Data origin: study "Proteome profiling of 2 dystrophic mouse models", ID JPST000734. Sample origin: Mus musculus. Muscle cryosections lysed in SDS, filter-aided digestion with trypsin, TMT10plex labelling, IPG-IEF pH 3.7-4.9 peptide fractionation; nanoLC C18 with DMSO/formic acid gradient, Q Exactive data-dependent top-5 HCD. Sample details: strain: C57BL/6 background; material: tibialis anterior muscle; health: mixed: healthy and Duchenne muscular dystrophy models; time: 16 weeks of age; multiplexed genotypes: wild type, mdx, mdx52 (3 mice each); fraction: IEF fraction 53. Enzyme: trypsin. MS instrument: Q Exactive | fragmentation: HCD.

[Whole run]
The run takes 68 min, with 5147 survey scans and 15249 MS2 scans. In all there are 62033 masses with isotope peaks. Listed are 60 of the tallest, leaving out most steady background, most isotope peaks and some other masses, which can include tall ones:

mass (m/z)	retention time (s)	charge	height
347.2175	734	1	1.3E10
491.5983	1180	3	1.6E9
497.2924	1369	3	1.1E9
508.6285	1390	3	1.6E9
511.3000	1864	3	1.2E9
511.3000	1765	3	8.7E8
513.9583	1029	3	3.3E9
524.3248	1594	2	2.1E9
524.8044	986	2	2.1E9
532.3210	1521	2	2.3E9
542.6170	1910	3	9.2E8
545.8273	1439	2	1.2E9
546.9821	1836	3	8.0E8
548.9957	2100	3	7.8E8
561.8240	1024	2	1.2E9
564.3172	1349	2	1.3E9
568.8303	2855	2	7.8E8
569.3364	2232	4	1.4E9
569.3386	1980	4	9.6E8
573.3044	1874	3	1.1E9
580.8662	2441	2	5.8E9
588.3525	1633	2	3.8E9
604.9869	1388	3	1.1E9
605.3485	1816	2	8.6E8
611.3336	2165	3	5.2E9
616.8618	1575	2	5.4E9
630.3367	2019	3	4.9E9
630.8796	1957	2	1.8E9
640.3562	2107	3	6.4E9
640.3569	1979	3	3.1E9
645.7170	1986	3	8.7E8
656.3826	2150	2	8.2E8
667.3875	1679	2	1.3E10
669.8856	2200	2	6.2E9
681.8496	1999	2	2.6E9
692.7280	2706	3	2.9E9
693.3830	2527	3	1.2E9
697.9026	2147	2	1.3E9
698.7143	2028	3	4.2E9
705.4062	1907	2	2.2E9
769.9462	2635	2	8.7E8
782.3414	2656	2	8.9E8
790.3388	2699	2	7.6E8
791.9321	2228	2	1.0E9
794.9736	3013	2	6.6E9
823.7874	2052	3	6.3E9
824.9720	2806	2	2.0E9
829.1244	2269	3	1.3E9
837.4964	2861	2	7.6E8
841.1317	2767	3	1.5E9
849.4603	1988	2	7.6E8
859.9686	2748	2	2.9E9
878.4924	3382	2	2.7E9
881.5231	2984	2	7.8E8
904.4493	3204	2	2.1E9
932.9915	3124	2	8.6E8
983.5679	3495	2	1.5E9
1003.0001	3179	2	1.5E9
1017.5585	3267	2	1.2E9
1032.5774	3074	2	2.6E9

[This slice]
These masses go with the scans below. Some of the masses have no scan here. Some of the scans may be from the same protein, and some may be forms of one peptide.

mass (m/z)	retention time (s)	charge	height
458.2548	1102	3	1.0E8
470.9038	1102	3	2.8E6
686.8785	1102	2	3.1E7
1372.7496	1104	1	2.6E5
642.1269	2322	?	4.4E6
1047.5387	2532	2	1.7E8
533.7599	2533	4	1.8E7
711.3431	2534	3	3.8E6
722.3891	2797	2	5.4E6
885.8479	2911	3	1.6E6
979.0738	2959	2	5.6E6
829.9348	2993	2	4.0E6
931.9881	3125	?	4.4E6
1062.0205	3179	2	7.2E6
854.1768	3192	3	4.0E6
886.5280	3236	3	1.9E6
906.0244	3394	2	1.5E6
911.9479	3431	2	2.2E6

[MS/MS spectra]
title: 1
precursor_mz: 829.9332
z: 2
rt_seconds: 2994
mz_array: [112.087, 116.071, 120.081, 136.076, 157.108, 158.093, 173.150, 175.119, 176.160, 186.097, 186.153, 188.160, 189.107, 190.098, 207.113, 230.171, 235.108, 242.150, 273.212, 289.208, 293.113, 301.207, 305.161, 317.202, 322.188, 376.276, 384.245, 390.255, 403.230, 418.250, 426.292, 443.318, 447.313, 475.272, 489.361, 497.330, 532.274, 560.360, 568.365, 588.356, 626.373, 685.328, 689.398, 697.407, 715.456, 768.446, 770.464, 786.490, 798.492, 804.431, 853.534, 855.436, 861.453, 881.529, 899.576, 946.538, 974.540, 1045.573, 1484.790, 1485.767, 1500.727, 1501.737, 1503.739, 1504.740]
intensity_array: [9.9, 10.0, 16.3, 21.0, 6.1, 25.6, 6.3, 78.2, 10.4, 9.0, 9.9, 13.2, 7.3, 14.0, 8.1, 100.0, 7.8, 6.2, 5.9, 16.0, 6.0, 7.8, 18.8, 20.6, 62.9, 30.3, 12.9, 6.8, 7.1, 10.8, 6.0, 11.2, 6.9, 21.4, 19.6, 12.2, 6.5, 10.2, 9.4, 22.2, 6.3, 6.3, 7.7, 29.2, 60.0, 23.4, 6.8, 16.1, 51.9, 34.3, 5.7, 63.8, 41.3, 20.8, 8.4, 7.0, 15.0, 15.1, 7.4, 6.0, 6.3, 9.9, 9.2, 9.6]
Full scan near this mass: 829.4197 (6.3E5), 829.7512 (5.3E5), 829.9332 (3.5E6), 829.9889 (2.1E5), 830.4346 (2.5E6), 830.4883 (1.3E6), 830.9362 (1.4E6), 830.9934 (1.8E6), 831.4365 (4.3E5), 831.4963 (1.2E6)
Proposed sequence: (tmt)-STGLTDGIAYEFR (near certain, 99%)
Protein: Titin (Ttn, A2ASS6)
Labelled peaks:
175.119 y1
322.188 y2
685.328 y5
855.436 y7
317.202 b1
418.250 b2
475.272 b3
588.356 b4
689.398 b5
804.431 b6
861.453 b7
974.540 b8
1045.573 b9
157.108 y1-H2O
158.093 y1-NH3
305.161 y2-NH3
289.208 a1
390.255 a2
560.360 a4
946.538 a8
207.113 int. AY-CO
235.108 int. AY
242.150 int. GIA
293.113 int. YE
112.087 Imm-R-NH3
120.081 Imm-F
136.076 Imm-Y
230.171 tag ion

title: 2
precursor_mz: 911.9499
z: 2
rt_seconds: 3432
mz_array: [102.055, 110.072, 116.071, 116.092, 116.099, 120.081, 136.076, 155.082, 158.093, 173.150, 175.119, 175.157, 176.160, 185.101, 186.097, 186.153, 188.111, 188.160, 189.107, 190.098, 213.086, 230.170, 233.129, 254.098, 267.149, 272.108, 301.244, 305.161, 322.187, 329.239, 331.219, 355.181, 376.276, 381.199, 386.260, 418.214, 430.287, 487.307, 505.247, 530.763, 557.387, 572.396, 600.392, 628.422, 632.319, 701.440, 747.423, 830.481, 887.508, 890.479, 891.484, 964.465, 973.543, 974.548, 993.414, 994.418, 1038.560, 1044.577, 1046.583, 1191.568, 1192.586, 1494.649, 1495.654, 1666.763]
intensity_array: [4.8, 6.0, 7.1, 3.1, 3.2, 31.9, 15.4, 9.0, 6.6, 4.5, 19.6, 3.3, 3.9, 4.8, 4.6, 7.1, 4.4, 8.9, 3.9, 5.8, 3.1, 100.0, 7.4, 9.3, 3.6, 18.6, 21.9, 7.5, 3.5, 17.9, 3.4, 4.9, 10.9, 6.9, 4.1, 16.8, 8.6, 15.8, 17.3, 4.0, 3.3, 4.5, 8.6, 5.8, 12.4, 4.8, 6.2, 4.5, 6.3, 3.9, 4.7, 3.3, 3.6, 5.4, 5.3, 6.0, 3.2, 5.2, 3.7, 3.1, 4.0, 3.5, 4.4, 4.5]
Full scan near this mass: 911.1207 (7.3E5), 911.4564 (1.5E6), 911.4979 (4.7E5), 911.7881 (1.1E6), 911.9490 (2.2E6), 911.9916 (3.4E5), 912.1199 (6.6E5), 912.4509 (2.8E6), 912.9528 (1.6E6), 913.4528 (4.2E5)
Proposed sequence: (tmt)-VTGLTEGLEY(ph)EFR (near certain, 98%)
Protein: Titin (Ttn, A2ASS6)
Labelled peaks:
175.119 y1
322.187 y2
993.414 y7
1494.649 y12
329.239 b1
430.287 b2
487.307 b3
600.392 b4
701.440 b5
830.481 b6
887.508 b7
158.093 y1-NH3
305.161 y2-NH3
301.244 a1
572.396 a4
102.055 Imm-E
120.081 Imm-F
136.076 Imm-Y
230.170 tag ion
994.418 y7 isotope
1495.654 y12 isotope

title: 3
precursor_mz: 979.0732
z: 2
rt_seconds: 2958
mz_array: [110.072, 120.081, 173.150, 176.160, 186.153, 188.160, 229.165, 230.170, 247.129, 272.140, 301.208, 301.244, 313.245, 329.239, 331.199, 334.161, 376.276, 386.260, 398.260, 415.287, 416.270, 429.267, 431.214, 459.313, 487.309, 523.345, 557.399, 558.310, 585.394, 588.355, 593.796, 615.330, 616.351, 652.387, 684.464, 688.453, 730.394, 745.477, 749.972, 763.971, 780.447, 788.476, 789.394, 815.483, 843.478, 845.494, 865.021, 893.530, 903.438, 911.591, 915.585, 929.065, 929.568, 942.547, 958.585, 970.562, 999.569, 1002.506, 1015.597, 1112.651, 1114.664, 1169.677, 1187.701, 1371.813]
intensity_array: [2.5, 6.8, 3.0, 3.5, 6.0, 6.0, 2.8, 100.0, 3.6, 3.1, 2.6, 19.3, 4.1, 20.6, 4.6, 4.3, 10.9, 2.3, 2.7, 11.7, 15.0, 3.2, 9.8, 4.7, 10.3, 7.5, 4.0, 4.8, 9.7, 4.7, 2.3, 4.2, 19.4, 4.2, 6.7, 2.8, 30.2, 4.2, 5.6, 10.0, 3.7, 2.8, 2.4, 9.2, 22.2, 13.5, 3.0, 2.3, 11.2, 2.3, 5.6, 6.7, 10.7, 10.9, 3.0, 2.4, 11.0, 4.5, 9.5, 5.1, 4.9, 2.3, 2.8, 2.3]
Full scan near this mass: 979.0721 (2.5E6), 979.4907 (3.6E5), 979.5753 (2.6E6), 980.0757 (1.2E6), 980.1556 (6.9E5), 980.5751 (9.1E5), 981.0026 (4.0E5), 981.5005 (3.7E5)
Proposed sequence: (tmt)-VSAENIVGIGK(succ)PSK(tmt) (very likely, 90%)
Protein: Titin (Ttn, A2ASS6)
Labelled peaks:
376.276 y1
788.476 y4
845.494 y5
958.585 y6
1015.597 y7
1114.664 y8
329.239 b1
416.270 b2
487.309 b3
616.351 b4
730.394 b5
843.478 b6
942.547 b7
999.569 b8
1112.651 b9
1169.677 b10
398.260 b2-H2O
301.244 a1
459.313 a3
588.355 a4
815.483 a6
970.562 parent-NH3++
230.170 tag ion

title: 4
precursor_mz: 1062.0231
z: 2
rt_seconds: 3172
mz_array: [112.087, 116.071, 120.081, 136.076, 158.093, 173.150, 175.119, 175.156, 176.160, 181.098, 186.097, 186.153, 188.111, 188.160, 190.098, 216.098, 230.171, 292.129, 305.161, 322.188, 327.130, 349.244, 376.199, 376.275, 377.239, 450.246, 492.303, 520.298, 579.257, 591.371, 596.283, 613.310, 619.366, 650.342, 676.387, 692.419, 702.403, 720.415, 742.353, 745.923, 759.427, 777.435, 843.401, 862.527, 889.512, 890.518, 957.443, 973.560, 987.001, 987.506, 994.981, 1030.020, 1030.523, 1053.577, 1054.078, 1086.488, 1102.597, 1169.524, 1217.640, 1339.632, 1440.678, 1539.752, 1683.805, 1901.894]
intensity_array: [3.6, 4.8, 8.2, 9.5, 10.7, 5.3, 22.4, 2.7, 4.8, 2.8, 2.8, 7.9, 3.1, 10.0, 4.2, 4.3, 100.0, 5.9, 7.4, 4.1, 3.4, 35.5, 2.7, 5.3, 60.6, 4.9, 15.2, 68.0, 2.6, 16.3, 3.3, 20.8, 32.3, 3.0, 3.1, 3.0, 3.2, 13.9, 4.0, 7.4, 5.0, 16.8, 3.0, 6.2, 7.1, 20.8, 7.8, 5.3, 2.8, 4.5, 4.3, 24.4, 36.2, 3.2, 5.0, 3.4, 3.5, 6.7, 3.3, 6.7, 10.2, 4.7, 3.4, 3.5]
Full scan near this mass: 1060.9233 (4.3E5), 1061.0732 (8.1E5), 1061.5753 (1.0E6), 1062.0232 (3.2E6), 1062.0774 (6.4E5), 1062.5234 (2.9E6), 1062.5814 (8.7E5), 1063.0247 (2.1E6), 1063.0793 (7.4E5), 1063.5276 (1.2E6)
Proposed sequence: (tmt)-FE(me)VTGLM(ox)ENTEYQFR (very likely, 90%)
Protein: Titin (Ttn, A2ASS6)
Labelled peaks:
175.119 y1
322.188 y2
450.246 y3
613.310 y4
742.353 y5
843.401 y6
957.443 y7
1086.488 y8
377.239 b1
520.298 b2
619.366 b3
720.415 b4
777.435 b5
890.518 b6
158.093 y1-NH3
305.161 y2-NH3
596.283 y4-NH3
1169.524 y9-CH4SO
1339.632 y11-CH4SO
1440.678 y12-CH4SO
1539.752 y13-CH4SO
702.403 b4-H2O
759.427 b5-H2O
973.560 b7-CH4SO
1102.597 b8-CH4SO
349.244 a1
492.303 a2
591.371 a3
692.419 a4
862.527 a6
1030.020 parent-CH4SO++
216.098 int. NT
292.129 int. YQ
112.087 Imm-R-NH3
120.081 Imm-F
136.076 Imm-Y
230.171 tag ion
1030.523 parent-CH4SO++ isotope

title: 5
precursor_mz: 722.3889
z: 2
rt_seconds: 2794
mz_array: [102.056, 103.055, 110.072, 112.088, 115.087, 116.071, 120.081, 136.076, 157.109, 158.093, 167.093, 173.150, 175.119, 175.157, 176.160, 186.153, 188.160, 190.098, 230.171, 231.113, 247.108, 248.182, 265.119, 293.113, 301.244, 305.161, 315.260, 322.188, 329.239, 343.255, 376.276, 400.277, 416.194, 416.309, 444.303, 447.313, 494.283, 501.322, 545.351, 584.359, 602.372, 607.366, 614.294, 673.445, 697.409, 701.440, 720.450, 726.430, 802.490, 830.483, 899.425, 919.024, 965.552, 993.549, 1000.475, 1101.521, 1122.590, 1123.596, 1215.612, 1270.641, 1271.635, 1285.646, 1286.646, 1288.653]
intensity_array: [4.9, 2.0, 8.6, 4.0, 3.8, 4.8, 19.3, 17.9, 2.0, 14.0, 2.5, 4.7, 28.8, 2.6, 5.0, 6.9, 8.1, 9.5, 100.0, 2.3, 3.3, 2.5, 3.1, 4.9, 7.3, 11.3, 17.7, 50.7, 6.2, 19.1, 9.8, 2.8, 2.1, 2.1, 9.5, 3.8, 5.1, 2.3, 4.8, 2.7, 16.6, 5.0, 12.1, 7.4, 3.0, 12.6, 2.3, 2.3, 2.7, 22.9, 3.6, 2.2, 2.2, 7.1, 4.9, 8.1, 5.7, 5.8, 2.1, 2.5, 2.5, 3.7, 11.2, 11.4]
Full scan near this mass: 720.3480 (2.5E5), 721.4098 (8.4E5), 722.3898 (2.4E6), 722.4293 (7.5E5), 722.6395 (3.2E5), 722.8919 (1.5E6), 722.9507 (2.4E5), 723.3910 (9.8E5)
Proposed sequence: (tmt)-LTTGVEYQ(deam)FR (near certain, 99%)
Protein: Titin (Ttn, A2ASS6)
Labelled peaks:
175.119 y1
322.188 y2
614.294 y4
899.425 y7
1000.475 y8
1101.521 y9
343.255 b1
444.303 b2
545.351 b3
602.372 b4
701.440 b5
830.483 b6
993.549 b7
1122.590 b8
157.109 y1-H2O
158.093 y1-NH3
305.161 y2-NH3
584.359 b4-H2O
315.260 a1
416.309 a2
673.445 a5
802.490 a6
965.552 a7
265.119 int. EY-CO
293.113 int. EY
102.056 Imm-E
112.088 Imm-R-NH3
120.081 Imm-F
136.076 Imm-Y
230.171 tag ion
1123.596 b8 isotope

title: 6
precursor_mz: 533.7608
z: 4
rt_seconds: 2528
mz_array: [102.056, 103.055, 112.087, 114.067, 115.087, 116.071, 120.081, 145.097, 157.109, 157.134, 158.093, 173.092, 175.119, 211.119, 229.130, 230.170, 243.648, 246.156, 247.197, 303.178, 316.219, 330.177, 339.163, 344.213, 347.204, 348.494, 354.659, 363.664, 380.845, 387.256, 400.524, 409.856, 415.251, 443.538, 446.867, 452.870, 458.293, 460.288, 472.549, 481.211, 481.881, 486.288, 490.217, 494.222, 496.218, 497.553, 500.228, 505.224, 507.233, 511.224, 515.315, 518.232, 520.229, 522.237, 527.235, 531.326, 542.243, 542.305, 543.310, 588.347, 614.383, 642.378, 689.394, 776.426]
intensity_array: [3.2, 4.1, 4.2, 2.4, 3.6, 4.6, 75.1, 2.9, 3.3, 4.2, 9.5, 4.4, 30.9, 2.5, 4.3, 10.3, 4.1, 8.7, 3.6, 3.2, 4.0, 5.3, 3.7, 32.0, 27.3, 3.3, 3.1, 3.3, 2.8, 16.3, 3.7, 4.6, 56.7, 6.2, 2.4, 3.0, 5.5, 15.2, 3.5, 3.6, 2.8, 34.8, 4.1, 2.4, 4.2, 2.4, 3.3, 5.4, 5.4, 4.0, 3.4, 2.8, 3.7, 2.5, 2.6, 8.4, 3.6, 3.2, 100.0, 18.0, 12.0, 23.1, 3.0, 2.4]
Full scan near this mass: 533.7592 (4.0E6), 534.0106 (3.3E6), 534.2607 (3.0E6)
Proposed sequence: (tmt)-NAAGVFSEPSESTGAITAR, carrying a calcium ion in place of two protons (+37.947 Da) at an undetermined site (very likely, 90%)
Protein: Titin (Ttn, A2ASS6)
Labelled peaks:
175.119 y1
246.156 y2
347.204 y3
460.288 y4
531.326 y5
588.347 y6
689.394 y7
776.426 y8
344.213 b1
415.251 b2
486.288 b3
543.310 b4
642.378 b5
157.109 y1-H2O
158.093 y1-NH3
229.130 y2-NH3
330.177 y3-NH3
316.219 a1
387.256 a2
458.293 a3
515.315 a4
614.383 a5
145.097 int. TA-CO
173.092 int. TA
102.056 Imm-E
112.087 Imm-R-NH3
120.081 Imm-F
230.170 tag ion

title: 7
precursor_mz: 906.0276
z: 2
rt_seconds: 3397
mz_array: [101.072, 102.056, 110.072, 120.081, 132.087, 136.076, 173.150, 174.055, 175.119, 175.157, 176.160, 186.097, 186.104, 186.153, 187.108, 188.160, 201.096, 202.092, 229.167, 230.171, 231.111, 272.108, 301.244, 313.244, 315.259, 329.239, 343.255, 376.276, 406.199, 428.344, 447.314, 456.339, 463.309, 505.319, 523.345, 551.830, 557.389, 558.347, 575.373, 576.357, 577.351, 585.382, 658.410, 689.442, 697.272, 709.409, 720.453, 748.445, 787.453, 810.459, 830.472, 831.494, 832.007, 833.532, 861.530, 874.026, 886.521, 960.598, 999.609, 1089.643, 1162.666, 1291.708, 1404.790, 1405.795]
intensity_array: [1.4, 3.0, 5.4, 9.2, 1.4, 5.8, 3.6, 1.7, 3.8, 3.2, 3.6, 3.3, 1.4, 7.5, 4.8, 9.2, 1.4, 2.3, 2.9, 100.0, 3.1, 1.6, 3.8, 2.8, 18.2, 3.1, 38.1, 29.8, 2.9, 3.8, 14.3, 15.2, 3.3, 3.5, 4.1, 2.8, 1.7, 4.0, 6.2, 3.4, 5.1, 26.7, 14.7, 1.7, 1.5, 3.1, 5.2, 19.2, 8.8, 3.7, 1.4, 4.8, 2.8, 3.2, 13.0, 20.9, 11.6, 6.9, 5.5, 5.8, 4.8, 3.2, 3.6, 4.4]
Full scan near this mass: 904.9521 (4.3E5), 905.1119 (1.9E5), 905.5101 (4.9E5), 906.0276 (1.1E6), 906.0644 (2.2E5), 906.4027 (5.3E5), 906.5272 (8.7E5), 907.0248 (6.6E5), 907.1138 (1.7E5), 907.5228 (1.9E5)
Proposed sequence: (tmt)-IIQ(deam)YIVEM(ox)QAK(tmt) (near certain, 99%)
Protein: Titin (Ttn, A2ASS6)
Labelled peaks:
376.276 y1
447.314 y2
575.373 y3
343.255 b1
456.339 b2
585.382 b3
748.445 b4
861.530 b5
960.598 b6
1089.643 b7
558.347 y3-NH3
658.410 y4-CH4SO
787.453 y5-CH4SO
886.521 y6-CH4SO
999.609 y7-CH4SO
1162.666 y8-CH4SO
1291.708 y9-CH4SO
1404.790 y10-CH4SO
315.259 a1
428.344 a2
557.389 a3
720.453 a4
833.532 a5
874.026 parent-CH4SO++
406.199 int. IQ(deam)Y
101.072 Imm-Q
102.056 Imm-E
136.076 Imm-Y
230.171 tag ion
1405.795 y10-CH4SO isotope

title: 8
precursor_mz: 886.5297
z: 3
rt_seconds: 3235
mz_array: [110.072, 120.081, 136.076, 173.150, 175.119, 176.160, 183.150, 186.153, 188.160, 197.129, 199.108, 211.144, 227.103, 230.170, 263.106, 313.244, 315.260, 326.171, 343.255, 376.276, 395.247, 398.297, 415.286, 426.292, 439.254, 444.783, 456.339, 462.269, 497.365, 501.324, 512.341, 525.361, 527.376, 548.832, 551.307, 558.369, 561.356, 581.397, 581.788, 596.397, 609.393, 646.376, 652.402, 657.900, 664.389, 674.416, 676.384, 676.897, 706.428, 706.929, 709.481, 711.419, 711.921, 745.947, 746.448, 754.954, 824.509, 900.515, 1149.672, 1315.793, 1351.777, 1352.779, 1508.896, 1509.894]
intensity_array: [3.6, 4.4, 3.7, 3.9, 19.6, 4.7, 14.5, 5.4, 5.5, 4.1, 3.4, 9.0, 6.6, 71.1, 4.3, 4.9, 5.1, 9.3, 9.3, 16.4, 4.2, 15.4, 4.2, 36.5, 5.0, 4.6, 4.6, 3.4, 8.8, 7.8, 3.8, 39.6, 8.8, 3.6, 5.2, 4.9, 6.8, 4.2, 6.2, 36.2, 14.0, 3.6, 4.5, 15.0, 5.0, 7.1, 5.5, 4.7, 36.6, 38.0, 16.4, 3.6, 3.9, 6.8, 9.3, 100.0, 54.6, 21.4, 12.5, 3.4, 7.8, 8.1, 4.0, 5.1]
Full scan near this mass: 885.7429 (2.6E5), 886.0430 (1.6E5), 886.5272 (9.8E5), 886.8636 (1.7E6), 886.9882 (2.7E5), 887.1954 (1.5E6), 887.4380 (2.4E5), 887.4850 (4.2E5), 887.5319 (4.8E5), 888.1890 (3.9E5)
Proposed sequence: (tmt)-PVVALDPIDPPGK(tmt)PEVISVTR (near certain, 99%)
Protein: Titin (Ttn, A2ASS6)
Labelled peaks:
175.119 y1
462.269 y4
674.416 y6
900.515 y8
657.900 y10++
706.428 y11++
1508.896 y12
754.954 y12++
426.292 b2
525.361 b3
596.397 b4
709.481 b5
824.509 b6
1149.672 b9
745.947 y12-H2O++
746.448 y12-NH3++
398.297 a2
497.365 a3
183.150 int. PI-CO
199.108 int. PE-CO
211.144 int. PI
227.103 int. PE
326.171 int. LDP
415.286 int. GK(tmt)
439.254 int. LDPI
512.341 int. PGK(tmt)
609.393 int. PPGK(tmt)
230.170 tag ion
706.929 y11++ isotope
1509.894 y12 isotope

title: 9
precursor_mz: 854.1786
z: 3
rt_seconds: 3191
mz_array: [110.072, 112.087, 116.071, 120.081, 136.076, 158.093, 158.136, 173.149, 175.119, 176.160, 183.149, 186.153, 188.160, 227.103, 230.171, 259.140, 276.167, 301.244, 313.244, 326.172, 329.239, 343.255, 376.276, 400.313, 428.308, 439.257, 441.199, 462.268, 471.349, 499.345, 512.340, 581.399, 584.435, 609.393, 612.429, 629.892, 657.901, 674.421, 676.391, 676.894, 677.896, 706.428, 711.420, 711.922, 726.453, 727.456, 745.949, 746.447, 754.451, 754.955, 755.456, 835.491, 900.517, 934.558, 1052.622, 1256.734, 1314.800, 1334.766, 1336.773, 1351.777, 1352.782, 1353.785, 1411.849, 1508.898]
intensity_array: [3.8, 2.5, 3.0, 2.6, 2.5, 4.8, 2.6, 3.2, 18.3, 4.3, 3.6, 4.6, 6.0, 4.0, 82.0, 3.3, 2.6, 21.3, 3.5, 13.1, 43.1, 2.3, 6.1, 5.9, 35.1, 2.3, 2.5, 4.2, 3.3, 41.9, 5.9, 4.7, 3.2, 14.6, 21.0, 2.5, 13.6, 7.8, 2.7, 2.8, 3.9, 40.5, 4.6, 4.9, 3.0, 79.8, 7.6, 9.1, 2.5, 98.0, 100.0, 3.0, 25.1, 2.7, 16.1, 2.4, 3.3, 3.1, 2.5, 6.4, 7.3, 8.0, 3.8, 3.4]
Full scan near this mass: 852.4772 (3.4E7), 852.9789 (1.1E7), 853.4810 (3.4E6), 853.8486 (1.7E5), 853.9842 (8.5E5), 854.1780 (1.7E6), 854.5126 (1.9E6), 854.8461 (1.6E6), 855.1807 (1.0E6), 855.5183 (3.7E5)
Relative to scan 8, the neutral mass is about 97.05 Da lighter. Shared peaks include scan 8's y1, y4, y6, y8, y10++, y11++, y12 and y12++. Moved by the same mass: scan 8's b2 to 329.239 (b1 here), b3 to 428.308 (b2 here), b4 to 499.345 (b3 here), b5 to 612.429 (b4 here), b6 to 727.456 (b5 here).
Proposed sequence: (tmt)-VVALDPIDPPGK(tmt)PEVISVTR (near certain, 99%)
Protein: Titin (Ttn, A2ASS6)
Labelled peaks:
175.119 y1
276.167 y2
462.268 y4
674.421 y6
900.517 y8
1314.800 y10
657.901 y10++
1411.849 y11
706.428 y11++
1508.898 y12
754.955 y12++
329.239 b1
428.308 b2
499.345 b3
612.429 b4
727.456 b5
1052.622 b8
158.093 y1-NH3
259.140 y2-NH3
745.949 y12-H2O++
746.447 y12-NH3++
301.244 a1
400.313 a2
471.349 a3
584.435 a4
227.103 int. PE
326.172 int. LDP
439.257 int. LDPI
441.199 int. DPID
512.340 int. PGK(tmt)
609.393 int. PPGK(tmt)
835.491 int. PPGK(tmt)PE
112.087 Imm-R-NH3
230.171 tag ion
755.456 y12++ isotope

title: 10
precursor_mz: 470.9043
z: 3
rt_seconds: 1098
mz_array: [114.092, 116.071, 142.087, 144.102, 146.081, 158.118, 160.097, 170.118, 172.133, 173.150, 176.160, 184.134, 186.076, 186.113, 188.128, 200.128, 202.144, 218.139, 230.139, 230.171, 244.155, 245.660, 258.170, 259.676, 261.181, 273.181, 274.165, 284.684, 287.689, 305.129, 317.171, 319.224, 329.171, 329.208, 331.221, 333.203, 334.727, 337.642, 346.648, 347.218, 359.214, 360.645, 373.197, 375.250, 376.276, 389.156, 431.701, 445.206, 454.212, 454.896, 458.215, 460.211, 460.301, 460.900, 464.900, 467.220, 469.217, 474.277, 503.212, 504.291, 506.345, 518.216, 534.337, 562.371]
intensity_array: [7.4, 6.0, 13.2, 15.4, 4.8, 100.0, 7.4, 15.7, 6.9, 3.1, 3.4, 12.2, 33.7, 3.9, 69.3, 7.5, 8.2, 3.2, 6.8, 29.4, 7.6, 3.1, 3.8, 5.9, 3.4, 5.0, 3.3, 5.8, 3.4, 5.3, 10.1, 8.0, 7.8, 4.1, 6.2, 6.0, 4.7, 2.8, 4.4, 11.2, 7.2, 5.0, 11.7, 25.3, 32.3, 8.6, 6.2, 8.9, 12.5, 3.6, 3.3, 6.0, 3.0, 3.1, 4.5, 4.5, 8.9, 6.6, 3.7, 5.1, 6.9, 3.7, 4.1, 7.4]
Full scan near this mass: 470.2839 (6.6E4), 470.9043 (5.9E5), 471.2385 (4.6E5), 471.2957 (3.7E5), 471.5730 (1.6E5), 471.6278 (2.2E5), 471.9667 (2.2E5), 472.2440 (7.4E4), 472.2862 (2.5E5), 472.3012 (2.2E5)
Proposed sequence: unknown

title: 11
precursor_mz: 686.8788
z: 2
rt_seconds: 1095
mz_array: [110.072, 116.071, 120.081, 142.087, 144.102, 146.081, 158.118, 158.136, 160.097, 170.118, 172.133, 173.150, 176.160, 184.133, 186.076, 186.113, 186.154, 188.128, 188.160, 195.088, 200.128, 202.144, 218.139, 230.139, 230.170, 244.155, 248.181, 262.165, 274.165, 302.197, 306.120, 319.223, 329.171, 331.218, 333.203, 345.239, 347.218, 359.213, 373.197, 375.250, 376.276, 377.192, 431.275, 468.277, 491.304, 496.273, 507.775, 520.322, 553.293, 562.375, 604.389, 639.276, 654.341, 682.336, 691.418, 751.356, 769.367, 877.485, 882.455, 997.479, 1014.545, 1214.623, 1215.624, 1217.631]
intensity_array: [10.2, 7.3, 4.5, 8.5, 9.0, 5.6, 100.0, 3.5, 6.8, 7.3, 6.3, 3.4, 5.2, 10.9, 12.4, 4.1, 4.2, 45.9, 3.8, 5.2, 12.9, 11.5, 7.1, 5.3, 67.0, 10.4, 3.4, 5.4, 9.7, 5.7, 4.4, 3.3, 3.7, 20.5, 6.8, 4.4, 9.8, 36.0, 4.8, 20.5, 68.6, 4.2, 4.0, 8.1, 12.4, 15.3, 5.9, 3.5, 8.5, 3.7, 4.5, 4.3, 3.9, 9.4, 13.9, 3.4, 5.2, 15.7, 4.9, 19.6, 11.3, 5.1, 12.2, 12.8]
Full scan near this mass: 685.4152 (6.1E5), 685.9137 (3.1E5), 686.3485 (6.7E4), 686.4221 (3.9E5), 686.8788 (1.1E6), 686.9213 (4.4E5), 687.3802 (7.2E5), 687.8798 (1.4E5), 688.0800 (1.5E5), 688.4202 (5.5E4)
Proposed sequence: (tmt)-EHGESLDK(tmt) (near certain, 99%)
Protein: Titin (Ttn, A2ASS6)
Labelled peaks:
376.276 y1
491.304 y2
604.389 y3
691.418 y4
877.485 y6
1014.545 y7
507.775 y7++
359.213 b1
496.273 b2
553.293 b3
682.336 b4
769.367 b5
882.455 b6
997.479 b7
751.356 b5-H2O
331.218 a1
468.277 a2
654.341 a4
110.072 Imm-H
230.170 tag ion

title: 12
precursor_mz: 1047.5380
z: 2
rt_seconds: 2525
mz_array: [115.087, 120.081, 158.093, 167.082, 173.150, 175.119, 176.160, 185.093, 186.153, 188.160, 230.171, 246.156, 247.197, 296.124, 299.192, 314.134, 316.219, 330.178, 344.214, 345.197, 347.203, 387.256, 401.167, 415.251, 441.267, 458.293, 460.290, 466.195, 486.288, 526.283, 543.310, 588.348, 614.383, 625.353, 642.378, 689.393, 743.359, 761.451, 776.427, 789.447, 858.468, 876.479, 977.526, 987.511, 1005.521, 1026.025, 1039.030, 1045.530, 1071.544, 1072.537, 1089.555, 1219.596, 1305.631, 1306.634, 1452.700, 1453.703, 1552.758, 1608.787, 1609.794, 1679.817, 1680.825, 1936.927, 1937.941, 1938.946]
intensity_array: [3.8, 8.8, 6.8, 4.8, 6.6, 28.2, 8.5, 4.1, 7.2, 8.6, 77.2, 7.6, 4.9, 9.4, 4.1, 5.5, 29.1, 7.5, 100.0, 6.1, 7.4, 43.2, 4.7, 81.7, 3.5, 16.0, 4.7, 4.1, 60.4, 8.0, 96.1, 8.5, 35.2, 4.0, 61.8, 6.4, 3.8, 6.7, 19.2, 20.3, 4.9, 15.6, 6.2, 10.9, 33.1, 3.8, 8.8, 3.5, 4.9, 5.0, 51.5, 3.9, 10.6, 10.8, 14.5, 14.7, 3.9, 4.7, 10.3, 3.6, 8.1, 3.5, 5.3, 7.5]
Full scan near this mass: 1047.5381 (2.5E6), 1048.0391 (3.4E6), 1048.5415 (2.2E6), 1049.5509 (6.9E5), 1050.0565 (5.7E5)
Compared with scan 6, the neutral mass is about 37.95 Da lighter. The peaks in common include scan 6's b5, y1, y2, y3, y4, y6, y7 and y8.
Proposed sequence: (tmt)-NAAGVFSEPSESTGAITAR (near certain, 99%)
Protein: Titin (Ttn, A2ASS6)
Labelled peaks:
175.119 y1
246.156 y2
347.203 y3
460.290 y4
588.348 y6
689.393 y7
776.427 y8
1089.555 y11
1305.631 y13
1452.700 y14
1608.787 y16
1679.817 y17
344.214 b1
415.251 b2
486.288 b3
543.310 b4
642.378 b5
789.447 b6
876.479 b7
1005.521 b8
158.093 y1-NH3
330.178 y3-NH3
1071.544 y11-H2O
1072.537 y11-NH3
526.283 b4-NH3
625.353 b5-NH3
858.468 b7-H2O
987.511 b8-H2O
316.219 a1
387.256 a2
458.293 a3
614.383 a5
761.451 a6
977.526 a8
1039.030 parent-NH3++
167.082 int. PS-H2O
185.093 int. PS
296.124 int. SEP-H2O
314.134 int. SEP
401.167 int. SEPS
120.081 Imm-F
230.171 tag ion
1306.634 y13 isotope
1453.703 y14 isotope

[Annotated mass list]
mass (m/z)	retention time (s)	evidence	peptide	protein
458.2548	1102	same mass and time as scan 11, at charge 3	(tmt)-EHGESLDK(tmt)	Ttn
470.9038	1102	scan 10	unlabelled	-
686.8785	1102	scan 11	(tmt)-EHGESLDK(tmt)	Ttn
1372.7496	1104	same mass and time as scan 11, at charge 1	(tmt)-EHGESLDK(tmt)	Ttn
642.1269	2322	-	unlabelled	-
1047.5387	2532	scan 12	(tmt)-NAAGVFSEPSESTGAITAR	Ttn
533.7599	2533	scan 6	(tmt)-NAAGVFSEPSESTGAITAR plus a calcium ion in place of two protons (+37.947 Da), site not determined	Ttn
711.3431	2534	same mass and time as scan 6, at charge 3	(tmt)-NAAGVFSEPSESTGAITAR with a calcium ion in place of two protons (+37.947 Da) (unlocalised)	Ttn
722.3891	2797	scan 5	(tmt)-LTTGVEYQ(deam)FR	Ttn
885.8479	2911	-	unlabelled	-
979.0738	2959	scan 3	(tmt)-VSAENIVGIGK(succ)PSK(tmt)	Ttn
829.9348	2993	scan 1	(tmt)-STGLTDGIAYEFR	Ttn
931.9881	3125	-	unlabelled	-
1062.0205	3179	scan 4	(tmt)-FE(me)VTGLM(ox)ENTEYQFR	Ttn
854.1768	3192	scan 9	(tmt)-VVALDPIDPPGK(tmt)PEVISVTR	Ttn
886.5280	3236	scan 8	(tmt)-PVVALDPIDPPGK(tmt)PEVISVTR	Ttn
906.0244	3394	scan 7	(tmt)-IIQ(deam)YIVEM(ox)QAK(tmt)	Ttn
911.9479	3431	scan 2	(tmt)-VTGLTEGLEY(ph)EFR	Ttn

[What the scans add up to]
- Scans 1, 2, 3, 4, 5, 6, 7, 8, 9, 11 and 12: 10 peptides of Titin (Ttn, A2ASS6). These scans cover residues 21438-21452, 22026-22038, 22056-22076, 23012-23021, 23109-23121, 23686-23693, 24204-24217, 24306-24324 and 24951-24961 of its 35213 residues.